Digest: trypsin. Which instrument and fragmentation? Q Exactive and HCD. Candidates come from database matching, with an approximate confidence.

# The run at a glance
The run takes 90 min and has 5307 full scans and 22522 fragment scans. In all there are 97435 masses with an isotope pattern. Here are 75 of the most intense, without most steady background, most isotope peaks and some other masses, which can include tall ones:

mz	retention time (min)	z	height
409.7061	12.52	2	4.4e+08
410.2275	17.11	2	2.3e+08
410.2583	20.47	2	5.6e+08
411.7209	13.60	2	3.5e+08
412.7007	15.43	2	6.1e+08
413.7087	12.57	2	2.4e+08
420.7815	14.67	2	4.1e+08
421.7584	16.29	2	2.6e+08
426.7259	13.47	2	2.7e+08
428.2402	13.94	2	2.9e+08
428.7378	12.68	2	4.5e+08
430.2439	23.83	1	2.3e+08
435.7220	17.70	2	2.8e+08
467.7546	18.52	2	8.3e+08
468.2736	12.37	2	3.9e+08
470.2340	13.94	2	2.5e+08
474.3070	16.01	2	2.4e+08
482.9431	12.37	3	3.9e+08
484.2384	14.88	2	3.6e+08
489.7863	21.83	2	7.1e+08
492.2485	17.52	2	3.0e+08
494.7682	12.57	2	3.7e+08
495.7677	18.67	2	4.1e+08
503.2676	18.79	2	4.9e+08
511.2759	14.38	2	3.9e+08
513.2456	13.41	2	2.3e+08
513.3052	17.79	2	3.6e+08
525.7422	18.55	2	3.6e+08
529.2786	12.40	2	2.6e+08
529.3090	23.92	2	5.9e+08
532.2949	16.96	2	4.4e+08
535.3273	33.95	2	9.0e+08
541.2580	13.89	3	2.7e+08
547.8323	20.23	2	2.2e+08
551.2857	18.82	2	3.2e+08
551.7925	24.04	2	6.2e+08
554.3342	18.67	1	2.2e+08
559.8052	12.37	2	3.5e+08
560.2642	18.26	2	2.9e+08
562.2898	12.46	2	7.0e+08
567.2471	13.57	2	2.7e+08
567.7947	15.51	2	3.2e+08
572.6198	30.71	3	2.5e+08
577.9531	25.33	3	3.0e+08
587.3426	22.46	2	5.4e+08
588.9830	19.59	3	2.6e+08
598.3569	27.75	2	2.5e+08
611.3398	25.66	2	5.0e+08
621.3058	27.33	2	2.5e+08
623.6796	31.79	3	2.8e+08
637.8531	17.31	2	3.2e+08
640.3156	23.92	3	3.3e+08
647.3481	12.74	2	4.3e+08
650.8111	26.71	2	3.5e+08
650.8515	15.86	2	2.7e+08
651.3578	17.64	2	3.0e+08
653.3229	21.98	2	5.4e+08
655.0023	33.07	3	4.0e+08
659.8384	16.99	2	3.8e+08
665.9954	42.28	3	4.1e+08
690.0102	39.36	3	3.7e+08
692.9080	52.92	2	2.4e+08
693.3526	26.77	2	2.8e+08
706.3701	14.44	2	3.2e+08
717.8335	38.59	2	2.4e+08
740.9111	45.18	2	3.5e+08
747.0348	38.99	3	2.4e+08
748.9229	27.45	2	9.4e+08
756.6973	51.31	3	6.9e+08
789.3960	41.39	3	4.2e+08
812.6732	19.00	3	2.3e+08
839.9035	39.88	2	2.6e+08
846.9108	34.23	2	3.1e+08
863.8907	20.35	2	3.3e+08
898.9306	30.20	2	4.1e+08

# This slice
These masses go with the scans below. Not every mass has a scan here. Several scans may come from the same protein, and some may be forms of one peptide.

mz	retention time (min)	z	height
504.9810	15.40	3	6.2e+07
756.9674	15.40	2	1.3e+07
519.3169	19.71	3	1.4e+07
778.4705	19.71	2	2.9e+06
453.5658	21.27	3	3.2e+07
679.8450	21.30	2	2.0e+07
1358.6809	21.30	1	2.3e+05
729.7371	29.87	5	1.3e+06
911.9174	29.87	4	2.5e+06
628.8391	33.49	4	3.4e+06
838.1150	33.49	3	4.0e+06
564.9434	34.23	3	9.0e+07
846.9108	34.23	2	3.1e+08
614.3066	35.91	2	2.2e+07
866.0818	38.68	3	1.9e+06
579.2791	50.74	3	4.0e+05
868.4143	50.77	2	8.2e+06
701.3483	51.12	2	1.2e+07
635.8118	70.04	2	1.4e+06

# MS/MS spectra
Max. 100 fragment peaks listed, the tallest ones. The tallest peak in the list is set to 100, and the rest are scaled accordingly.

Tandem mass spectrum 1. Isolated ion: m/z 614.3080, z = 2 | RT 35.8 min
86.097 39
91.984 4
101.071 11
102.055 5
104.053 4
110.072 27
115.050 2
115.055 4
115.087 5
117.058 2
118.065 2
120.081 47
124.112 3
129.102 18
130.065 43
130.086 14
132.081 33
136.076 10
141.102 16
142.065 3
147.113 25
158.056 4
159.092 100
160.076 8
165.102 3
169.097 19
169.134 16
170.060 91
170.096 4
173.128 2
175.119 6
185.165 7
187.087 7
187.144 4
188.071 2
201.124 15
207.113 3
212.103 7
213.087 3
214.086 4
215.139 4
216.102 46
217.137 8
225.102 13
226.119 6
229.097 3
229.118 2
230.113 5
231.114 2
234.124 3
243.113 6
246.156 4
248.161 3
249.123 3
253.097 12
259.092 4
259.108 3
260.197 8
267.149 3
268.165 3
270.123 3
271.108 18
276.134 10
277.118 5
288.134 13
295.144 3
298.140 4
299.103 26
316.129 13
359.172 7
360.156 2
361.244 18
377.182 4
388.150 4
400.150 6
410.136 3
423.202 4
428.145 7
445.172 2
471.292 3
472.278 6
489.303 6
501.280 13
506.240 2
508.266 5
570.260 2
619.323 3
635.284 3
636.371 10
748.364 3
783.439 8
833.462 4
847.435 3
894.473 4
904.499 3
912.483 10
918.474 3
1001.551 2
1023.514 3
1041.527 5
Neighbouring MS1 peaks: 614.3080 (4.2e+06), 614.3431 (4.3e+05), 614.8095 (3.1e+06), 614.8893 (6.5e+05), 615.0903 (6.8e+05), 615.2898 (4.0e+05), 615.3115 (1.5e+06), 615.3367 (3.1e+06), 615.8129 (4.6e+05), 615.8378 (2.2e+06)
Best candidate: WEEFFQTLK (99%)
Fragment matches:
ion	m/z
y1	147.113
y2	260.197
y3	361.244
y4	489.303
y5	636.371
y6	783.439
y7	912.483
y8	1041.527
b2	316.129
b3	445.172
y1-H2O	129.102
y1-NH3	130.086
y4-H2O	471.292
y4-NH3	472.278
y7-H2O	894.473
y8-H2O	1023.514
a2	288.134
int. FQT-H2O	359.172
int. FQT	377.182
int. FFQ	423.202
imm(L/I)	86.097
imm(Q)	101.071
imm(E)	102.055
imm(F)	120.081
imm(W)	159.092

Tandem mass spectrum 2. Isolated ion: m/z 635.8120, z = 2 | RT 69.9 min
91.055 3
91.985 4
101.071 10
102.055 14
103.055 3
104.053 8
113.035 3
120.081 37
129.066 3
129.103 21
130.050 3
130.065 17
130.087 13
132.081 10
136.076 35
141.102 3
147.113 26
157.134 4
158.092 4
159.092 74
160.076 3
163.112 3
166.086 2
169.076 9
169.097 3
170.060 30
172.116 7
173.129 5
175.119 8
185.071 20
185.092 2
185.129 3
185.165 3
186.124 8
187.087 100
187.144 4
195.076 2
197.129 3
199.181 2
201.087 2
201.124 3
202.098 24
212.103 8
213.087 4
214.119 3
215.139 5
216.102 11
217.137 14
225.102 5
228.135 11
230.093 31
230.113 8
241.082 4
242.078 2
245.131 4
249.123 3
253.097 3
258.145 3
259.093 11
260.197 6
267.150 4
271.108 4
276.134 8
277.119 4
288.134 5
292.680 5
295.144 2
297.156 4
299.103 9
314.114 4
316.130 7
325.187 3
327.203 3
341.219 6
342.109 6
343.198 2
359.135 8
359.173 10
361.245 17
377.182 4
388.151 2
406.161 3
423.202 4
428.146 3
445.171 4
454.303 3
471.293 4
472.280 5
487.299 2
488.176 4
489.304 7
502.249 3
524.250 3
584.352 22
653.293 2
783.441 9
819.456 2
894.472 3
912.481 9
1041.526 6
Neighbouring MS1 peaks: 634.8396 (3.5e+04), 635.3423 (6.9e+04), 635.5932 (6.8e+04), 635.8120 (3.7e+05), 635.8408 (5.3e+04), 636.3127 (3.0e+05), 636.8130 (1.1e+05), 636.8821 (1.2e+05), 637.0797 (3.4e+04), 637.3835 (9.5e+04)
Against scan 1, the neutral mass is about 43.01 Da heavier. Recurring here: scan 1's y1, y2, y3, y4, y6, y7 and y8. Shifted by that mass: that scan's b2 to 359.135, b3 to 488.176.
Best candidate: [Carbamyl]-WEEFFQTLK (90%)
Fragment matches:
ion	m/z
y1	147.113
y2	260.197
y3	361.245
y4	489.304
y6	783.441
y7	912.481
y8	1041.526
b1	230.093
b2	359.135
b3	488.176
y1-H2O	129.103
y1-NH3	130.087
y4-H2O	471.293
y4-NH3	472.280
y7-H2O	894.472
a1	202.098
int. QTL-H2O	325.187
int. QTL	343.198
int. FQT-H2O	359.173
int. FQT	377.182
int. EEF-H2O	388.151
int. EEF	406.161
int. FFQ	423.202
int. FFQT	524.250
imm(Q)	101.071
imm(E)	102.055
imm(F)	120.081
imm(W)	159.092

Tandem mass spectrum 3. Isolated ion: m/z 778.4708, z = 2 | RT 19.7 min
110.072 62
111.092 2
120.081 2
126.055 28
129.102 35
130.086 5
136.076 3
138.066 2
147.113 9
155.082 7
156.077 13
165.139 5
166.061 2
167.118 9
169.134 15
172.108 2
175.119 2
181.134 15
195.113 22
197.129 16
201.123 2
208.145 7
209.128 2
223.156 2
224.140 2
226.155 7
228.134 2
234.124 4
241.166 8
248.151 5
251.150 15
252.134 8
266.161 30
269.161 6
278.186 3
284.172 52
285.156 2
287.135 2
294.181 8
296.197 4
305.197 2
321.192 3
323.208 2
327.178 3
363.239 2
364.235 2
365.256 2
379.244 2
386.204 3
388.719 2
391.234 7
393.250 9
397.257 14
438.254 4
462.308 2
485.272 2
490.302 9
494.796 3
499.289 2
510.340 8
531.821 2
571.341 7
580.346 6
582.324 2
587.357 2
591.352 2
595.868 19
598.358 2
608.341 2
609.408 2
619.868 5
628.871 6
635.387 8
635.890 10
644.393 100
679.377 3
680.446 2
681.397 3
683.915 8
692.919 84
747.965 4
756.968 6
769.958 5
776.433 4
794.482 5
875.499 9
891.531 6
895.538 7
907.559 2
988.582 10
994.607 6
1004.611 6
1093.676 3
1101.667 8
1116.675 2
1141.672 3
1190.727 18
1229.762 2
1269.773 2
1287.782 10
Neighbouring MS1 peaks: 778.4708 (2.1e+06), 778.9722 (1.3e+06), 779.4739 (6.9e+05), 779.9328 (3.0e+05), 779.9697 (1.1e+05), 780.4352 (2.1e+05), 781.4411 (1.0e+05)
Best candidate: [Carbamyl]-KPPPVVTNAVIIHK (90%)
Fragment matches:
ion	m/z
y1	147.113
y2	284.172
y3	397.257
y4	510.340
y5	609.408
y6	680.446
y7	794.482
y8	895.538
y9	994.607
y10	1093.676
y11	1190.727
y11 2+	595.868
y12	1287.782
y12 2+	644.393
y13 2+	692.919
b1	172.108
b2	269.161
b11 2+	580.346
y1-H2O	129.102
y1-NH3	130.086
y2-H2O	266.161
y3-H2O	379.244
y11-NH3 2+	587.357
y12-H2O	1269.773
y12-H2O 2+	635.387
y13-H2O 2+	683.915
b2-H2O	251.150
b2-NH3	252.134
b11-H2O	1141.672
b11-H2O 2+	571.341
a2	241.166
p-NH3 2+	769.958
int. PP-CO	167.118
int. PV-CO	169.134
int. PP	195.113
int. PV	197.129
int. VT	201.123
int. NAV	285.156
int. TNA	287.135
int. PPV	294.181
int. PVV	296.197
int. IIH	364.235
int. VTNA	386.204
int. PPPV	391.234
int. PPVV	393.250
int. PPPVV	490.302
int. PVVTNA	582.324
int. PPPVVT	591.352
int. PPVVTN	608.341
imm(H)	110.072
y12-H2O 2+ isotope	635.890

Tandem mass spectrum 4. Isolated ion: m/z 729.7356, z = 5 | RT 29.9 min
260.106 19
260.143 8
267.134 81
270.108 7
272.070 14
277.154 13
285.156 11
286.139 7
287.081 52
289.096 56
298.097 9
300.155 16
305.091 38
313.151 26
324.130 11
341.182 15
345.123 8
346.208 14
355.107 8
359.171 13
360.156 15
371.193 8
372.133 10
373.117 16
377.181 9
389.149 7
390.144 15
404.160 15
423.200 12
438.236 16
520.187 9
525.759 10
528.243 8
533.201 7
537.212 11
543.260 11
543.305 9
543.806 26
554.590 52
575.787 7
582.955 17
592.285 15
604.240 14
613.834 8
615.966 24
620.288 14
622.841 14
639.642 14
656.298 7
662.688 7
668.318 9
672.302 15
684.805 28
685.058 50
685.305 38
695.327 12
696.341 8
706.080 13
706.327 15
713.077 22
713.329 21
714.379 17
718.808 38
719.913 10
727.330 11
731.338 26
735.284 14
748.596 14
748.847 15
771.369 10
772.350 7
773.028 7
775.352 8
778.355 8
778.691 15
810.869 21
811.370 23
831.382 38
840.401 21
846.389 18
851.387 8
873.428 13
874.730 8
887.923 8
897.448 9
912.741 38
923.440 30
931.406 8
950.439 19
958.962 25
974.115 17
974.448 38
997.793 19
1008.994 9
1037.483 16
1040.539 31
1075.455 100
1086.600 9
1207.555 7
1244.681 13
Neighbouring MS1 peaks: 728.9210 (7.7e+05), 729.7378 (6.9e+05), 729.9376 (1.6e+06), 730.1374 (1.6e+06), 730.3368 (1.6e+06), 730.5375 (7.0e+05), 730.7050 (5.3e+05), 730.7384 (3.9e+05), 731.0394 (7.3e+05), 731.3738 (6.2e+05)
Best candidate: GSC[Carbamidomethyl]VEAMKPDPKPDGLSEHYDVHADIAAVC[Carbamidomethyl]QTF (90%)
Fragment matches:
ion	m/z
y2	267.134
b3	305.091
b4	404.160
b5	533.201
b6	604.240
b7	735.284
b10	1075.455
b25 3+	912.741
b26 3+	950.439
b27 3+	974.115
b28 3+	997.793
y3-H2O	377.181
y4-H2O	537.212
y7-H2O	778.355
b3-H2O	287.081
int. PDG	270.108
int. DGL	286.139
int. VEA	300.155
int. HAD	324.130
int. KPD	341.182
int. ADIA	371.193
int. C[Carbamidomethyl]QT-H2O	372.133
int. C[Carbamidomethyl]VE	389.149
int. C[Carbamidomethyl]QT	390.144
int. DVHA	423.200
int. KPDP	438.236
b27 3+ isotope	974.448

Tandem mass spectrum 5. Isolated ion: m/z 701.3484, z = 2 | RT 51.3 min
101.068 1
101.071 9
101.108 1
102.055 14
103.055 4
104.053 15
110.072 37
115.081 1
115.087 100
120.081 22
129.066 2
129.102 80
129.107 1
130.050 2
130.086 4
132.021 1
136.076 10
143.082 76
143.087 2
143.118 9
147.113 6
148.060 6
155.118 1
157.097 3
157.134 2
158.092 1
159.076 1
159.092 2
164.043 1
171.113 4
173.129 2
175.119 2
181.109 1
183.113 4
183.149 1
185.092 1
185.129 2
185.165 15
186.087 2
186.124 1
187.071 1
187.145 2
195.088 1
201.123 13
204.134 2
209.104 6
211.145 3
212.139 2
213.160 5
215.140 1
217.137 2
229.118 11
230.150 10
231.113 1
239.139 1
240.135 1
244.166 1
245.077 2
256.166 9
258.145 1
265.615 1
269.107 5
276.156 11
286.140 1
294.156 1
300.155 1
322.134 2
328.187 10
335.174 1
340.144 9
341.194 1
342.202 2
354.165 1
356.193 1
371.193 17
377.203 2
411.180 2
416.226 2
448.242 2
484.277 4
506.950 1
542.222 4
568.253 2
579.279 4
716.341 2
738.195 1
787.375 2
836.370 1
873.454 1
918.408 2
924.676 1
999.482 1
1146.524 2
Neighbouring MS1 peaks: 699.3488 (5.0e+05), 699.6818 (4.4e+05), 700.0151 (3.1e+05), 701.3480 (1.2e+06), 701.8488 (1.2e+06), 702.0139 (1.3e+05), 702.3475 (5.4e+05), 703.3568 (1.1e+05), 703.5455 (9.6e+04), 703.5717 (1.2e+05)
Best candidate: [Carbamyl]-VIDLMAHMATKE (90%)
Fragment matches:
ion	m/z
y1	148.060
y2	276.156
y3	377.203
y4	448.242
y5	579.279
y6	716.341
y7	787.375
y10	1146.524
b1	143.082
b2	256.166
b3	371.193
b4	484.277
y1-H2O	130.050
y2-H2O	258.145
a1	115.087
int. AH-CO	181.109
int. ID-CO	201.123
int. AH	209.104
int. TK-H2O	212.139
int. ID	229.118
int. TK	230.150
int. HM	269.107
int. MAH	340.144
int. IDL	342.202
int. AHMA	411.180
imm(K)	101.108
imm(E)	102.055
imm(M)	104.053
imm(H)	110.072

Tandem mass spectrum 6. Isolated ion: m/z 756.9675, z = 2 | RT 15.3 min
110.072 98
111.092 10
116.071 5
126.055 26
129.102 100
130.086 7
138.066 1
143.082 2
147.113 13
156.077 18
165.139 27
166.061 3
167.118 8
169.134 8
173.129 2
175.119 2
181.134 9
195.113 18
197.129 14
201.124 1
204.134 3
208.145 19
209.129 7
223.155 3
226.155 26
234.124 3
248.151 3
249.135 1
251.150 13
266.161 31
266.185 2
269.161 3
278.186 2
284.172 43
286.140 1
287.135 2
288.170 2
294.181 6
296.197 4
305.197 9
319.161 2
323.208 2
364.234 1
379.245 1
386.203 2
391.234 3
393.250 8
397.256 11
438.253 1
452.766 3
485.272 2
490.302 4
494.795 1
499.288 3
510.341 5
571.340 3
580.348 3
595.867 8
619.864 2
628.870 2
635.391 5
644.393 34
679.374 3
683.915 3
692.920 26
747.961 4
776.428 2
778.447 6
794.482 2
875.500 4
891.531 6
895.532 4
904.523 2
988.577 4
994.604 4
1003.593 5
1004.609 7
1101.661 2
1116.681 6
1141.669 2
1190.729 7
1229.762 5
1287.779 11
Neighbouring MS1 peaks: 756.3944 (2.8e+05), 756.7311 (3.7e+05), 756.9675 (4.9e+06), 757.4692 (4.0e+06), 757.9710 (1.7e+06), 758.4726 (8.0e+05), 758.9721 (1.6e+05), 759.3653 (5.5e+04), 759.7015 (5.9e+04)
Against scan 3, this peptide measures about 43.01 Da lighter. Shared peaks include scan 3's y7, y8, y9, y11, y11 2+, y12, y12 2+ and y13 2+. Shifted by that mass: scan 3's b2 to 226.155.
Best candidate: KPPPVVTNAVIIHK (99%)
Fragment matches:
ion	m/z
y1	147.113
y2	284.172
y3	397.256
y4	510.341
y7	794.482
y8	895.532
y9	994.604
y11	1190.729
y11 2+	595.867
y12	1287.779
y12 2+	644.393
y13 2+	692.920
b2	226.155
b3	323.208
b9	904.523
b9 2+	452.766
b10	1003.593
b11	1116.681
b12	1229.762
b13 2+	683.915
y1-H2O	129.102
y1-NH3	130.086
y2-H2O	266.161
y3-H2O	379.245
y12-H2O 2+	635.391
b2-H2O	208.145
b2-NH3	209.129
b3-H2O	305.197
p-H2O 2+	747.961
int. PP-CO	167.118
int. PV-CO	169.134
int. VT-CO	173.129
int. PP	195.113
int. PV	197.129
int. VT	201.124
int. IH-CO	223.155
int. IH	251.150
int. TNA	287.135
int. PPV	294.181
int. PVV	296.197
int. IIH	364.234
int. VTNA	386.203
int. PPPV	391.234
int. PPVV	393.250
int. PPPVV	490.302
imm(H)	110.072

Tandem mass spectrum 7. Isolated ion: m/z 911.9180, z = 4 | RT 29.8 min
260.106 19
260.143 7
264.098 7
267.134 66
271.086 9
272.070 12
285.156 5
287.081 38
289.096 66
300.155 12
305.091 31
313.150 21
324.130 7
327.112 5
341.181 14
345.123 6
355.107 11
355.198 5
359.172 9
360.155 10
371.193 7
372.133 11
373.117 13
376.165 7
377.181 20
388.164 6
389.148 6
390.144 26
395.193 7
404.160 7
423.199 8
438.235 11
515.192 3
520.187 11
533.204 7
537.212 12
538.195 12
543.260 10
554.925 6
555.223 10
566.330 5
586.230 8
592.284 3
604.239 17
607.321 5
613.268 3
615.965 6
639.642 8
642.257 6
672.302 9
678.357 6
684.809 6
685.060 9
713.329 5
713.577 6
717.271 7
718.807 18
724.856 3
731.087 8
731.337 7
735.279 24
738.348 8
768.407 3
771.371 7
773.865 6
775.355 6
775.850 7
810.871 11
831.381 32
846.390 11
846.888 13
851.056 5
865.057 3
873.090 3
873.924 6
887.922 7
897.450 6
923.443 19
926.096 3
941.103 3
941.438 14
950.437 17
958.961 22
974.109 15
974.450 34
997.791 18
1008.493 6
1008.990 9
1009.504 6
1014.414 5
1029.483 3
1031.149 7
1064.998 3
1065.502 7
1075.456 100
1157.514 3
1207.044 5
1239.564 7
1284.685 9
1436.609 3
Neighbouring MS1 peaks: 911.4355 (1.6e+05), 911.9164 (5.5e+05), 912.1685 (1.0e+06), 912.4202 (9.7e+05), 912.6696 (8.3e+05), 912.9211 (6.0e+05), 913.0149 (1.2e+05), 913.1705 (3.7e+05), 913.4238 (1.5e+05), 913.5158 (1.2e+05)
The same neutral mass as scan 4, in a different charge state and at about the same time. The peaks in common include that scan's b5, b6, b7, b10, b26 3+, b27 3+, b28 3+ and y2.
Best candidate: GSC[Carbamidomethyl]VEAMKPDPKPDGLSEHYDVHADIAAVC[Carbamidomethyl]QTF (90%)
Fragment matches:
ion	m/z
y2	267.134
y3	395.193
y4	555.223
b3	305.091
b4	404.160
b5	533.204
b6	604.239
b7	735.279
b10	1075.456
b21 2+	1157.514
b22 2+	1207.044
b26 3+	950.437
b27 3+	974.109
b28 3+	997.791
y3-H2O	377.181
y4-H2O	537.212
y4-NH3	538.195
b3-H2O	287.081
b5-H2O	515.192
b6-H2O	586.230
b7-H2O	717.271
a4	376.165
int. VEA	300.155
int. HAD	324.130
int. KPD	341.181
int. ADIA	371.193
int. C[Carbamidomethyl]QT-H2O	372.133
int. VC[Carbamidomethyl]Q	388.164
int. C[Carbamidomethyl]VE	389.148
int. C[Carbamidomethyl]QT	390.144
int. DVHA	423.199
int. KPDP	438.235
b27 3+ isotope	974.450

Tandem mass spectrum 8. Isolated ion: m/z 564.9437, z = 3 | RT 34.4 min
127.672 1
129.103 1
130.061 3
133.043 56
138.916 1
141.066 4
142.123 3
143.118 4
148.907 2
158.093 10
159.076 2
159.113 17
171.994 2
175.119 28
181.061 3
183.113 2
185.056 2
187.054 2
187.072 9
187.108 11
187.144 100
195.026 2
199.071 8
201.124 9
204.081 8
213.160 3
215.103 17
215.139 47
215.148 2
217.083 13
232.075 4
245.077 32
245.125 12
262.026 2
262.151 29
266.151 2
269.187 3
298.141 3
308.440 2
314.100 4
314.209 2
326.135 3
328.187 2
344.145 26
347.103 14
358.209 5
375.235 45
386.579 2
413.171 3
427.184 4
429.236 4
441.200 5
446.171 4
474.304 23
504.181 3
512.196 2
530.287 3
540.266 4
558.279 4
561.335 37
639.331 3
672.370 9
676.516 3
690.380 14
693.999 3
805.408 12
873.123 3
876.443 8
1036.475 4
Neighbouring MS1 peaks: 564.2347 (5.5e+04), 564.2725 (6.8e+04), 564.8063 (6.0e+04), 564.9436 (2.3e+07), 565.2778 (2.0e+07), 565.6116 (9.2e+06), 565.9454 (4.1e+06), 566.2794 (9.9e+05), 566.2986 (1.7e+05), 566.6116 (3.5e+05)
Best candidate: TLVDEVC[Carbamidomethyl]ADESVLSR (99%)
Fragment matches:
ion	m/z
y1	175.119
y2	262.151
y3	375.235
y4	474.304
y5	561.335
y6	690.380
y7	805.408
y8	876.443
y9	1036.475
b2	215.139
b3	314.209
b4	429.236
b5	558.279
y1-NH3	158.093
y2-NH3	245.125
y3-NH3	358.209
y6-H2O	672.370
b5-H2O	540.266
b6-H2O	639.331
a2	187.144
a5	530.287
int. AD-CO	159.076
int. SV-CO	159.113
int. LS-H2O	183.113
int. AD	187.072
int. SV	187.108
int. ES-H2O	199.071
int. LS	201.124
int. C[Carbamidomethyl]A-CO	204.081
int. LV	213.160
int. VD	215.103
int. ES	217.083
int. C[Carbamidomethyl]A	232.075
int. DE	245.077
int. VDE-H2O	326.135
int. LVD	328.187
int. VDE	344.145
int. C[Carbamidomethyl]AD	347.103
int. VC[Carbamidomethyl]AD	446.171
imm(C(cam))	133.043

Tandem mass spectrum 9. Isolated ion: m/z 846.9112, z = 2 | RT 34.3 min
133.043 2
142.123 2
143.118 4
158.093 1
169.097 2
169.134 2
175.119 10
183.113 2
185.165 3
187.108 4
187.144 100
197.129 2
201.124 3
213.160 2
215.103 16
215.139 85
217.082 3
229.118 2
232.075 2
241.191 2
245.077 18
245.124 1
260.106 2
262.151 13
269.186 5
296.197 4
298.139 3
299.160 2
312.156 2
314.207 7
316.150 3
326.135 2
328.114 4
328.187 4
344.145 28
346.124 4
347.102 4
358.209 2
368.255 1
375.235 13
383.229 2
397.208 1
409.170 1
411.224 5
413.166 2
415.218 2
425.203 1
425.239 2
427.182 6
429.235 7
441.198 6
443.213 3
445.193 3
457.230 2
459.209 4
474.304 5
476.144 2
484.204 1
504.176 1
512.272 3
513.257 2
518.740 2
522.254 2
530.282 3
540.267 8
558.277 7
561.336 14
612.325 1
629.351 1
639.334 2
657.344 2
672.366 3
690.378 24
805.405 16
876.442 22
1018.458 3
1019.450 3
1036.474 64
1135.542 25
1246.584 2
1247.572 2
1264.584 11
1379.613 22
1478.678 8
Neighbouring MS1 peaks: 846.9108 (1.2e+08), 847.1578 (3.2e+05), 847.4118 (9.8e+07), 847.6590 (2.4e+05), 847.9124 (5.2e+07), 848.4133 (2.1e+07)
Same neutral mass as scan 8, in a different charge state and at about the same time. Recurring here: scan 8's y2, y3, y4, y5, y6, y7, y8 and y9.
Best candidate: TLVDEVC[Carbamidomethyl]ADESVLSR (99%)
Fragment matches:
ion	m/z
y1	175.119
y2	262.151
y3	375.235
y4	474.304
y5	561.336
y6	690.378
y7	805.405
y8	876.442
y9	1036.474
y9 2+	518.740
y10	1135.542
y11	1264.584
y12	1379.613
y13	1478.678
b2	215.139
b3	314.207
b4	429.235
b5	558.277
b6	657.344
y1-NH3	158.093
y2-NH3	245.124
y3-NH3	358.209
y6-H2O	672.366
y9-H2O	1018.458
y9-NH3	1019.450
y11-H2O	1246.584
b2-H2O	197.129
b3-H2O	296.197
b4-H2O	411.224
b5-H2O	540.267
b6-H2O	639.334
a2	187.144
a5	530.282
a6	629.351
int. SV-H2O	169.097
int. LS-H2O	183.113
int. LV-CO	185.165
int. SV	187.108
int. LS	201.124
int. LV	213.160
int. VD	215.103
int. ES	217.082
int. EV	229.118
int. C[Carbamidomethyl]A	232.075
int. DE	245.077
int. VC[Carbamidomethyl]	260.106
int. ESV-H2O	298.139
int. ESV	316.150
int. VDE-H2O	326.135
int. LVD	328.187
int. VDE	344.145
int. C[Carbamidomethyl]AD	347.102
int. VDEV	443.213
int. LVDE	457.230
int. C[Carbamidomethyl]ADE	476.144
int. DEVC[Carbamidomethyl]	504.176
imm(C(cam))	133.043

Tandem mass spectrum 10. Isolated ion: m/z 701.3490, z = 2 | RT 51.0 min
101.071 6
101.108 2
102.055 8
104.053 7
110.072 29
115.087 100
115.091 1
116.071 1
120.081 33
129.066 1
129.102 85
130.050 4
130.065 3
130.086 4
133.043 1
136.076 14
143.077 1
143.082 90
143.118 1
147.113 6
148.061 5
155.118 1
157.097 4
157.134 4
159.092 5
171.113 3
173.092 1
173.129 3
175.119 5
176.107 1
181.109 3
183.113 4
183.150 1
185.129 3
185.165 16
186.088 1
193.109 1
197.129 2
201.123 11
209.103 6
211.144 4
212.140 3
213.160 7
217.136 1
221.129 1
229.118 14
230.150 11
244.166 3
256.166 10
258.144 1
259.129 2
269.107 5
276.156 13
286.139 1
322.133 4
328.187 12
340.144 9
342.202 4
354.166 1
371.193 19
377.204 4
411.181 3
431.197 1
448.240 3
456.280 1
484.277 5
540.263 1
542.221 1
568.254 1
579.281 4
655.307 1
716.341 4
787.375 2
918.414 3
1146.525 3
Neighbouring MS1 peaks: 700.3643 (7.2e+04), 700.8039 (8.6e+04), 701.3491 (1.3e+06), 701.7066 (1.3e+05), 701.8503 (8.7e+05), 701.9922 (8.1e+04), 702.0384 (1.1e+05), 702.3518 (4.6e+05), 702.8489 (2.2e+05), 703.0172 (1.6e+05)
The same precursor as scan 5 and at about the same time. Shared peaks include that scan's y1, y2, y3, y4, y5, y6, y7 and y10.
Best candidate: [Carbamyl]-VIDLMAHMATKE (90%)
Fragment matches:
ion	m/z
y1	148.061
y2	276.156
y3	377.204
y4	448.240
y5	579.281
y6	716.341
y7	787.375
y8	918.414
y10	1146.525
b1	143.082
b2	256.166
b3	371.193
b4	484.277
y1-H2O	130.050
y2-H2O	258.144
y2-NH3	259.129
a1	115.087
a4	456.280
int. AT	173.092
int. AH-CO	181.109
int. ID-CO	201.123
int. AH	209.103
int. TK-H2O	212.140
int. ID	229.118
int. TK	230.150
int. HM	269.107
int. MAH	340.144
int. IDL	342.202
int. AHMA	411.181
int. DLMA	431.197
imm(K)	101.108
imm(E)	102.055
imm(M)	104.053
imm(H)	110.072

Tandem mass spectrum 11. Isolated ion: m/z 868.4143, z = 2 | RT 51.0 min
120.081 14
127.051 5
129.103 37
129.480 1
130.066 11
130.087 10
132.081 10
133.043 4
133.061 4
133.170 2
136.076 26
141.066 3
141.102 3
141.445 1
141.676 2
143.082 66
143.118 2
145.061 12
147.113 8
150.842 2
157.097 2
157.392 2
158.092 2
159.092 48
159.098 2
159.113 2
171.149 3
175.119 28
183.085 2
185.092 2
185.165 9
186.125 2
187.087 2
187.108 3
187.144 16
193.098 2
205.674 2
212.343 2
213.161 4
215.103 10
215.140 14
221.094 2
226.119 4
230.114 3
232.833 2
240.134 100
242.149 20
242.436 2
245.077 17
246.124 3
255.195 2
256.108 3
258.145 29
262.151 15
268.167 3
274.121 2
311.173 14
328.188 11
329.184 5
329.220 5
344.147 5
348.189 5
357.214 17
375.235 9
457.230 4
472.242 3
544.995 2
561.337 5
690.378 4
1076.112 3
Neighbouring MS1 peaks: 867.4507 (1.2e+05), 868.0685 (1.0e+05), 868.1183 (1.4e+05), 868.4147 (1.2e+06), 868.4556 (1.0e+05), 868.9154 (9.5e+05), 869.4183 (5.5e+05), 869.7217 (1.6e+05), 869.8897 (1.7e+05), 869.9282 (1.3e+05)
Relative to scan 8, this peptide measures about 43.00 Da heavier. The peaks in common include scan 8's y1, y2, y3, y5 and y6. Moved by the same mass: scan 8's b2 to 258.145, b3 to 357.214, b4 to 472.242.
Best candidate: [Carbamyl]-TLVDEVC[Carbamidomethyl]ADESVLSR (90%)
Fragment matches:
ion	m/z
y1	175.119
y2	262.151
y3	375.235
y5	561.337
y6	690.378
b1	145.061
b2	258.145
b3	357.214
b4	472.242
y1-NH3	158.092
b2-H2O	240.134
a3	329.220
int. LVD	328.188
int. VDE	344.147
int. LVDE	457.230
imm(C(cam))	133.043

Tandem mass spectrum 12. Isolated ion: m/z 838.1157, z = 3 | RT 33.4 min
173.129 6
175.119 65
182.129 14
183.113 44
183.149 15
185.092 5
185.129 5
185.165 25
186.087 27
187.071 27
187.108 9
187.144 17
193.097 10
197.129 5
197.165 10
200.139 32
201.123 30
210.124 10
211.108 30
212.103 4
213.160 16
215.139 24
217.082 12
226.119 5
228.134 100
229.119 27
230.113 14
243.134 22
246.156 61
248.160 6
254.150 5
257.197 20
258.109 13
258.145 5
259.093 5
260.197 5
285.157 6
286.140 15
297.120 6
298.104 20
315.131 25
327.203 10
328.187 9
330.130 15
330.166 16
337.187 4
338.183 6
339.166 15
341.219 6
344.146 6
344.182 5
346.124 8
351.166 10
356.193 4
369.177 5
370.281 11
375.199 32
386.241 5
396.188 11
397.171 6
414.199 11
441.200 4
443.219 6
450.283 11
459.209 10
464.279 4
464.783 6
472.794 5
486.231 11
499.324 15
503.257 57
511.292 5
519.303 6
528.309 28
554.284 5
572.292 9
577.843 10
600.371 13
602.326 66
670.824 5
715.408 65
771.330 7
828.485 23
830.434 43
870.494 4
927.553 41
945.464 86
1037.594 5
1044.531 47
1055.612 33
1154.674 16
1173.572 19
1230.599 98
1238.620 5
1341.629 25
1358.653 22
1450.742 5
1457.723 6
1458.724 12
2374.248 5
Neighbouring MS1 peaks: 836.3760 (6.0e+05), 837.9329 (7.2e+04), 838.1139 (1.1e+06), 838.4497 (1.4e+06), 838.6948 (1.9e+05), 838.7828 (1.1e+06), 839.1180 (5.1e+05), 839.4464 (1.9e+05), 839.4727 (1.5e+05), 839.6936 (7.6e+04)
Best candidate: KKLETDLVQVQGEVDDIVQEAR (99%)
Fragment matches:
ion	m/z
y1	175.119
y2	246.156
y3	375.199
y4	503.257
y5	602.326
y7	830.434
y8	945.464
y9	1044.531
y10	1173.572
y11	1230.599
y12	1358.653
y13	1457.723
b2	257.197
b3	370.281
b4	499.324
b5	600.371
b7	828.485
b8	927.553
b8 2+	464.279
b9	1055.612
b9 2+	528.309
b10	1154.674
b10 2+	577.843
y4-NH3	486.231
y12-NH3	1341.629
y12-H2O 2+	670.824
b9-H2O	1037.594
b9-H2O 2+	519.303
int. LV-CO	185.165
int. QG	186.087
int. GE	187.071
int. VQ-CO	200.139
int. DL-CO	201.123
int. LV	213.160
int. LE-CO	215.139
int. TD	217.082
int. VQ	228.134
int. DL	229.119
int. QE-CO	230.113
int. LE	243.134
int. QE	258.109
int. VQG	285.157
int. GEV	286.140
int. QGE-H2O	297.120
int. QGE	315.131
int. VQV	327.203
int. DLV	328.187
int. VDD	330.130
int. TDL	330.166
int. LVQ	341.219
int. EVD	344.146
int. LET	344.182
int. ETD	346.124
int. QVQ	356.193
int. VQGE	414.199
int. LETD	459.209

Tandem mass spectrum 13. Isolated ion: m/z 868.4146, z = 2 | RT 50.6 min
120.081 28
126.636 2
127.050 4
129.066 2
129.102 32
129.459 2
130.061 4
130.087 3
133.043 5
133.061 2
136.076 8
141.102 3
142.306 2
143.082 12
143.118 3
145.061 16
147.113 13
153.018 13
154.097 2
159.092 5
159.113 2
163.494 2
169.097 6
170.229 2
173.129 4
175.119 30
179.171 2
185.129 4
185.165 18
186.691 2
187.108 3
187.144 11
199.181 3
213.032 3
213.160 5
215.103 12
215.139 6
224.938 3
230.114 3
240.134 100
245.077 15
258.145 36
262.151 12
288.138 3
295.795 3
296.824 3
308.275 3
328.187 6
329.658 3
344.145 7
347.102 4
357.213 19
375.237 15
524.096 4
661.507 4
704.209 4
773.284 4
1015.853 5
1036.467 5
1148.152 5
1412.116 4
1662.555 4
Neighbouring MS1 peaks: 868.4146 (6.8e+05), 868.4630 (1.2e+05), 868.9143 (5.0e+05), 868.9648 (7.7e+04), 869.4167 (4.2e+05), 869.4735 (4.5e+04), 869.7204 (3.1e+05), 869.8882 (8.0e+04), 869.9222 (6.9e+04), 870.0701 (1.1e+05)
Same precursor as scan 11 and at about the same time. Shared peaks include that scan's b1, b2, b3, y1, y2 and y3.
Best candidate: [Carbamyl]-TLVDEVC[Carbamidomethyl]ADESVLSR (90%)
Fragment matches:
ion	m/z
y1	175.119
y2	262.151
y3	375.237
y9	1036.467
b1	145.061
b2	258.145
b3	357.213
b2-H2O	240.134
int. SV-CO	159.113
int. SV-H2O	169.097
int. LV-CO	185.165
int. SV	187.108
int. LV	213.160
int. VD	215.103
int. DE	245.077
int. LVD	328.187
int. VDE	344.145
int. C[Carbamidomethyl]AD	347.102
imm(C(cam))	133.043

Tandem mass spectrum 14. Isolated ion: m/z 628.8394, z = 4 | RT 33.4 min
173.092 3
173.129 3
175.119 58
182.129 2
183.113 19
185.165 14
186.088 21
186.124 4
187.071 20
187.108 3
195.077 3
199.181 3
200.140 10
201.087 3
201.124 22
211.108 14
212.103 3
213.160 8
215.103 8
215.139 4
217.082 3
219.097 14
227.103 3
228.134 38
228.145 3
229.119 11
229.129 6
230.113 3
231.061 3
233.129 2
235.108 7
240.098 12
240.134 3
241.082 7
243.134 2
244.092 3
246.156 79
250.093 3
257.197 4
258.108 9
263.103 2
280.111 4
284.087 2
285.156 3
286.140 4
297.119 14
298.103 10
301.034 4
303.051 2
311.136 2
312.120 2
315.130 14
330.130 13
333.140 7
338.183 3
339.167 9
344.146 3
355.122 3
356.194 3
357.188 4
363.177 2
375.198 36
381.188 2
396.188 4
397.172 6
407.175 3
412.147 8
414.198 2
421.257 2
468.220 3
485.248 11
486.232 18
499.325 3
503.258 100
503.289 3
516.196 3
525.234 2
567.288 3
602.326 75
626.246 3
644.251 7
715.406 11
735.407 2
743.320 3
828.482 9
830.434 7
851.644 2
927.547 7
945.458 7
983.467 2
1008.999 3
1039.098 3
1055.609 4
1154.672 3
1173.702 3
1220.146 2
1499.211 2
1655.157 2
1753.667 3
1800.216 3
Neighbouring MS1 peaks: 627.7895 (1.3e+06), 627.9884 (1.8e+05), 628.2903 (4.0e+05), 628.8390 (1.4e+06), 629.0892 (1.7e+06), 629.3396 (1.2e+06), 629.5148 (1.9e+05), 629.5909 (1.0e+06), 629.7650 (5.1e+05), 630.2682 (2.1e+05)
Same neutral mass as scan 12, in a different charge state and at about the same time. The peaks in common include scan 12's b10, y1, y2, y3, y4, y5, y7 and y8.
Best candidate: KKLETDLVQVQGEVDDIVQEAR (99%)
Fragment matches:
ion	m/z
y1	175.119
y2	246.156
y3	375.198
y4	503.258
y5	602.326
y7	830.434
y8	945.458
b2	257.197
b4	499.325
b7	828.482
b8	927.547
b9	1055.609
b10	1154.672
y2-H2O	228.145
y2-NH3	229.129
y3-H2O	357.188
y4-H2O	485.248
y4-NH3	486.232
int. EA-CO	173.092
int. LV-CO	185.165
int. QG	186.088
int. GE	187.071
int. VD-CO	187.108
int. VQ-CO	200.140
int. EA	201.087
int. DL-CO	201.124
int. LV	213.160
int. VD	215.103
int. LE-CO	215.139
int. TD	217.082
int. VQ	228.134
int. DL	229.119
int. QE-CO	230.113
int. DD	231.061
int. QE-H2O	240.098
int. LE	243.134
int. QE	258.108
int. VQG	285.156
int. GEV	286.140
int. QGE-H2O	297.119
int. QGE	315.130
int. VDD	330.130
int. EVD	344.146
int. QVQ	356.194
int. VQGE	414.198

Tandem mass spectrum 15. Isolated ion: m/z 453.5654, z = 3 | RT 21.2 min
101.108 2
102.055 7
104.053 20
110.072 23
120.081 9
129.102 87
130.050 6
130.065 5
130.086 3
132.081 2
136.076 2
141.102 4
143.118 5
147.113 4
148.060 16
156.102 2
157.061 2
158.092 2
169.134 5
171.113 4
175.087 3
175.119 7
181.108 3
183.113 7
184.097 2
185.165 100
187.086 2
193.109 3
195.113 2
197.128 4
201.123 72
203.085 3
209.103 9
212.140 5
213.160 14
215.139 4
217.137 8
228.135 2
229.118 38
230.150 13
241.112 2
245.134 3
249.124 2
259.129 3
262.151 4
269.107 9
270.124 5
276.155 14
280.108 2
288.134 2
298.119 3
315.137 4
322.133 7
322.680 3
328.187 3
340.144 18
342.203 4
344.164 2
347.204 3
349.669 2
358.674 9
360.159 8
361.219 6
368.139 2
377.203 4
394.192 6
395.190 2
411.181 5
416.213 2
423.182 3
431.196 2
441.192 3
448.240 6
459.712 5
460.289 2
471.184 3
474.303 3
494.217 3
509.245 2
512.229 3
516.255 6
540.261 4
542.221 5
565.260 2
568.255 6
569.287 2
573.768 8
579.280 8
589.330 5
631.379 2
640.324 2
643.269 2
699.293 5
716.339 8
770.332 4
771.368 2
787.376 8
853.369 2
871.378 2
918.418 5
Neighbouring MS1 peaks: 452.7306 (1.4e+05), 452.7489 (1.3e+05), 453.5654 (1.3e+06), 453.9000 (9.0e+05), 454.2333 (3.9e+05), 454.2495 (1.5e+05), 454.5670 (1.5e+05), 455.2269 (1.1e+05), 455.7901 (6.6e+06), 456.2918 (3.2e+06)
Relative to scan 5, this peptide measures about 43.01 Da lighter. Shared peaks include scan 5's y1, y2, y3, y4, y5, y6 and y7. Moved by the same mass: scan 5's b2 to 213.160, b3 to 328.187.
Best candidate: VIDLMAHMATKE (99%)
Fragment matches:
ion	m/z
y1	148.060
y2	276.155
y3	377.203
y4	448.240
y5	579.280
y6	716.339
y6 2+	358.674
y7	787.376
y7 2+	394.192
y8	918.418
y8 2+	459.712
y9 2+	516.255
y10 2+	573.768
b2	213.160
b3	328.187
y1-H2O	130.050
y2-NH3	259.129
y6-H2O 2+	349.669
y10-NH3 2+	565.260
a2	185.165
int. MAH	340.144
int. IDL	342.203
int. DLM	360.159
int. AHMA	411.181
int. DLMA	431.196
int. HMAT	441.192
int. MAHM	471.184
imm(K)	101.108
imm(E)	102.055
imm(M)	104.053
imm(H)	110.072

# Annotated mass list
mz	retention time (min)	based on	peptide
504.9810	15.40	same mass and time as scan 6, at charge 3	KPPPVVTNAVIIHK
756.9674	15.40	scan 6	KPPPVVTNAVIIHK
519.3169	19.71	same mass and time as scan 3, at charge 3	[Carbamyl]-KPPPVVTNAVIIHK
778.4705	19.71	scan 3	[Carbamyl]-KPPPVVTNAVIIHK
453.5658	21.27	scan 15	VIDLMAHMATKE
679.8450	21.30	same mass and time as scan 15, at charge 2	VIDLMAHMATKE
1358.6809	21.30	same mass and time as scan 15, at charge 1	VIDLMAHMATKE
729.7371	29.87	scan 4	GSC[Carbamidomethyl]VEAMKPDPKPDGLSEHYDVHADIAAVC[Carbamidomethyl]QTF
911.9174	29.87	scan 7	GSC[Carbamidomethyl]VEAMKPDPKPDGLSEHYDVHADIAAVC[Carbamidomethyl]QTF
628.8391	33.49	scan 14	KKLETDLVQVQGEVDDIVQEAR
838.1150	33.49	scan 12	KKLETDLVQVQGEVDDIVQEAR
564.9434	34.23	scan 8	TLVDEVC[Carbamidomethyl]ADESVLSR
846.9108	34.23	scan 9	TLVDEVC[Carbamidomethyl]ADESVLSR
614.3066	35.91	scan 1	WEEFFQTLK
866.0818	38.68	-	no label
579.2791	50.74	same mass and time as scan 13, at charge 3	[Carbamyl]-TLVDEVC[Carbamidomethyl]ADESVLSR
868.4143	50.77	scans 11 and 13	[Carbamyl]-TLVDEVC[Carbamidomethyl]ADESVLSR
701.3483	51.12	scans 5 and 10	[Carbamyl]-VIDLMAHMATKE
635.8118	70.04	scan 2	[Carbamyl]-WEEFFQTLK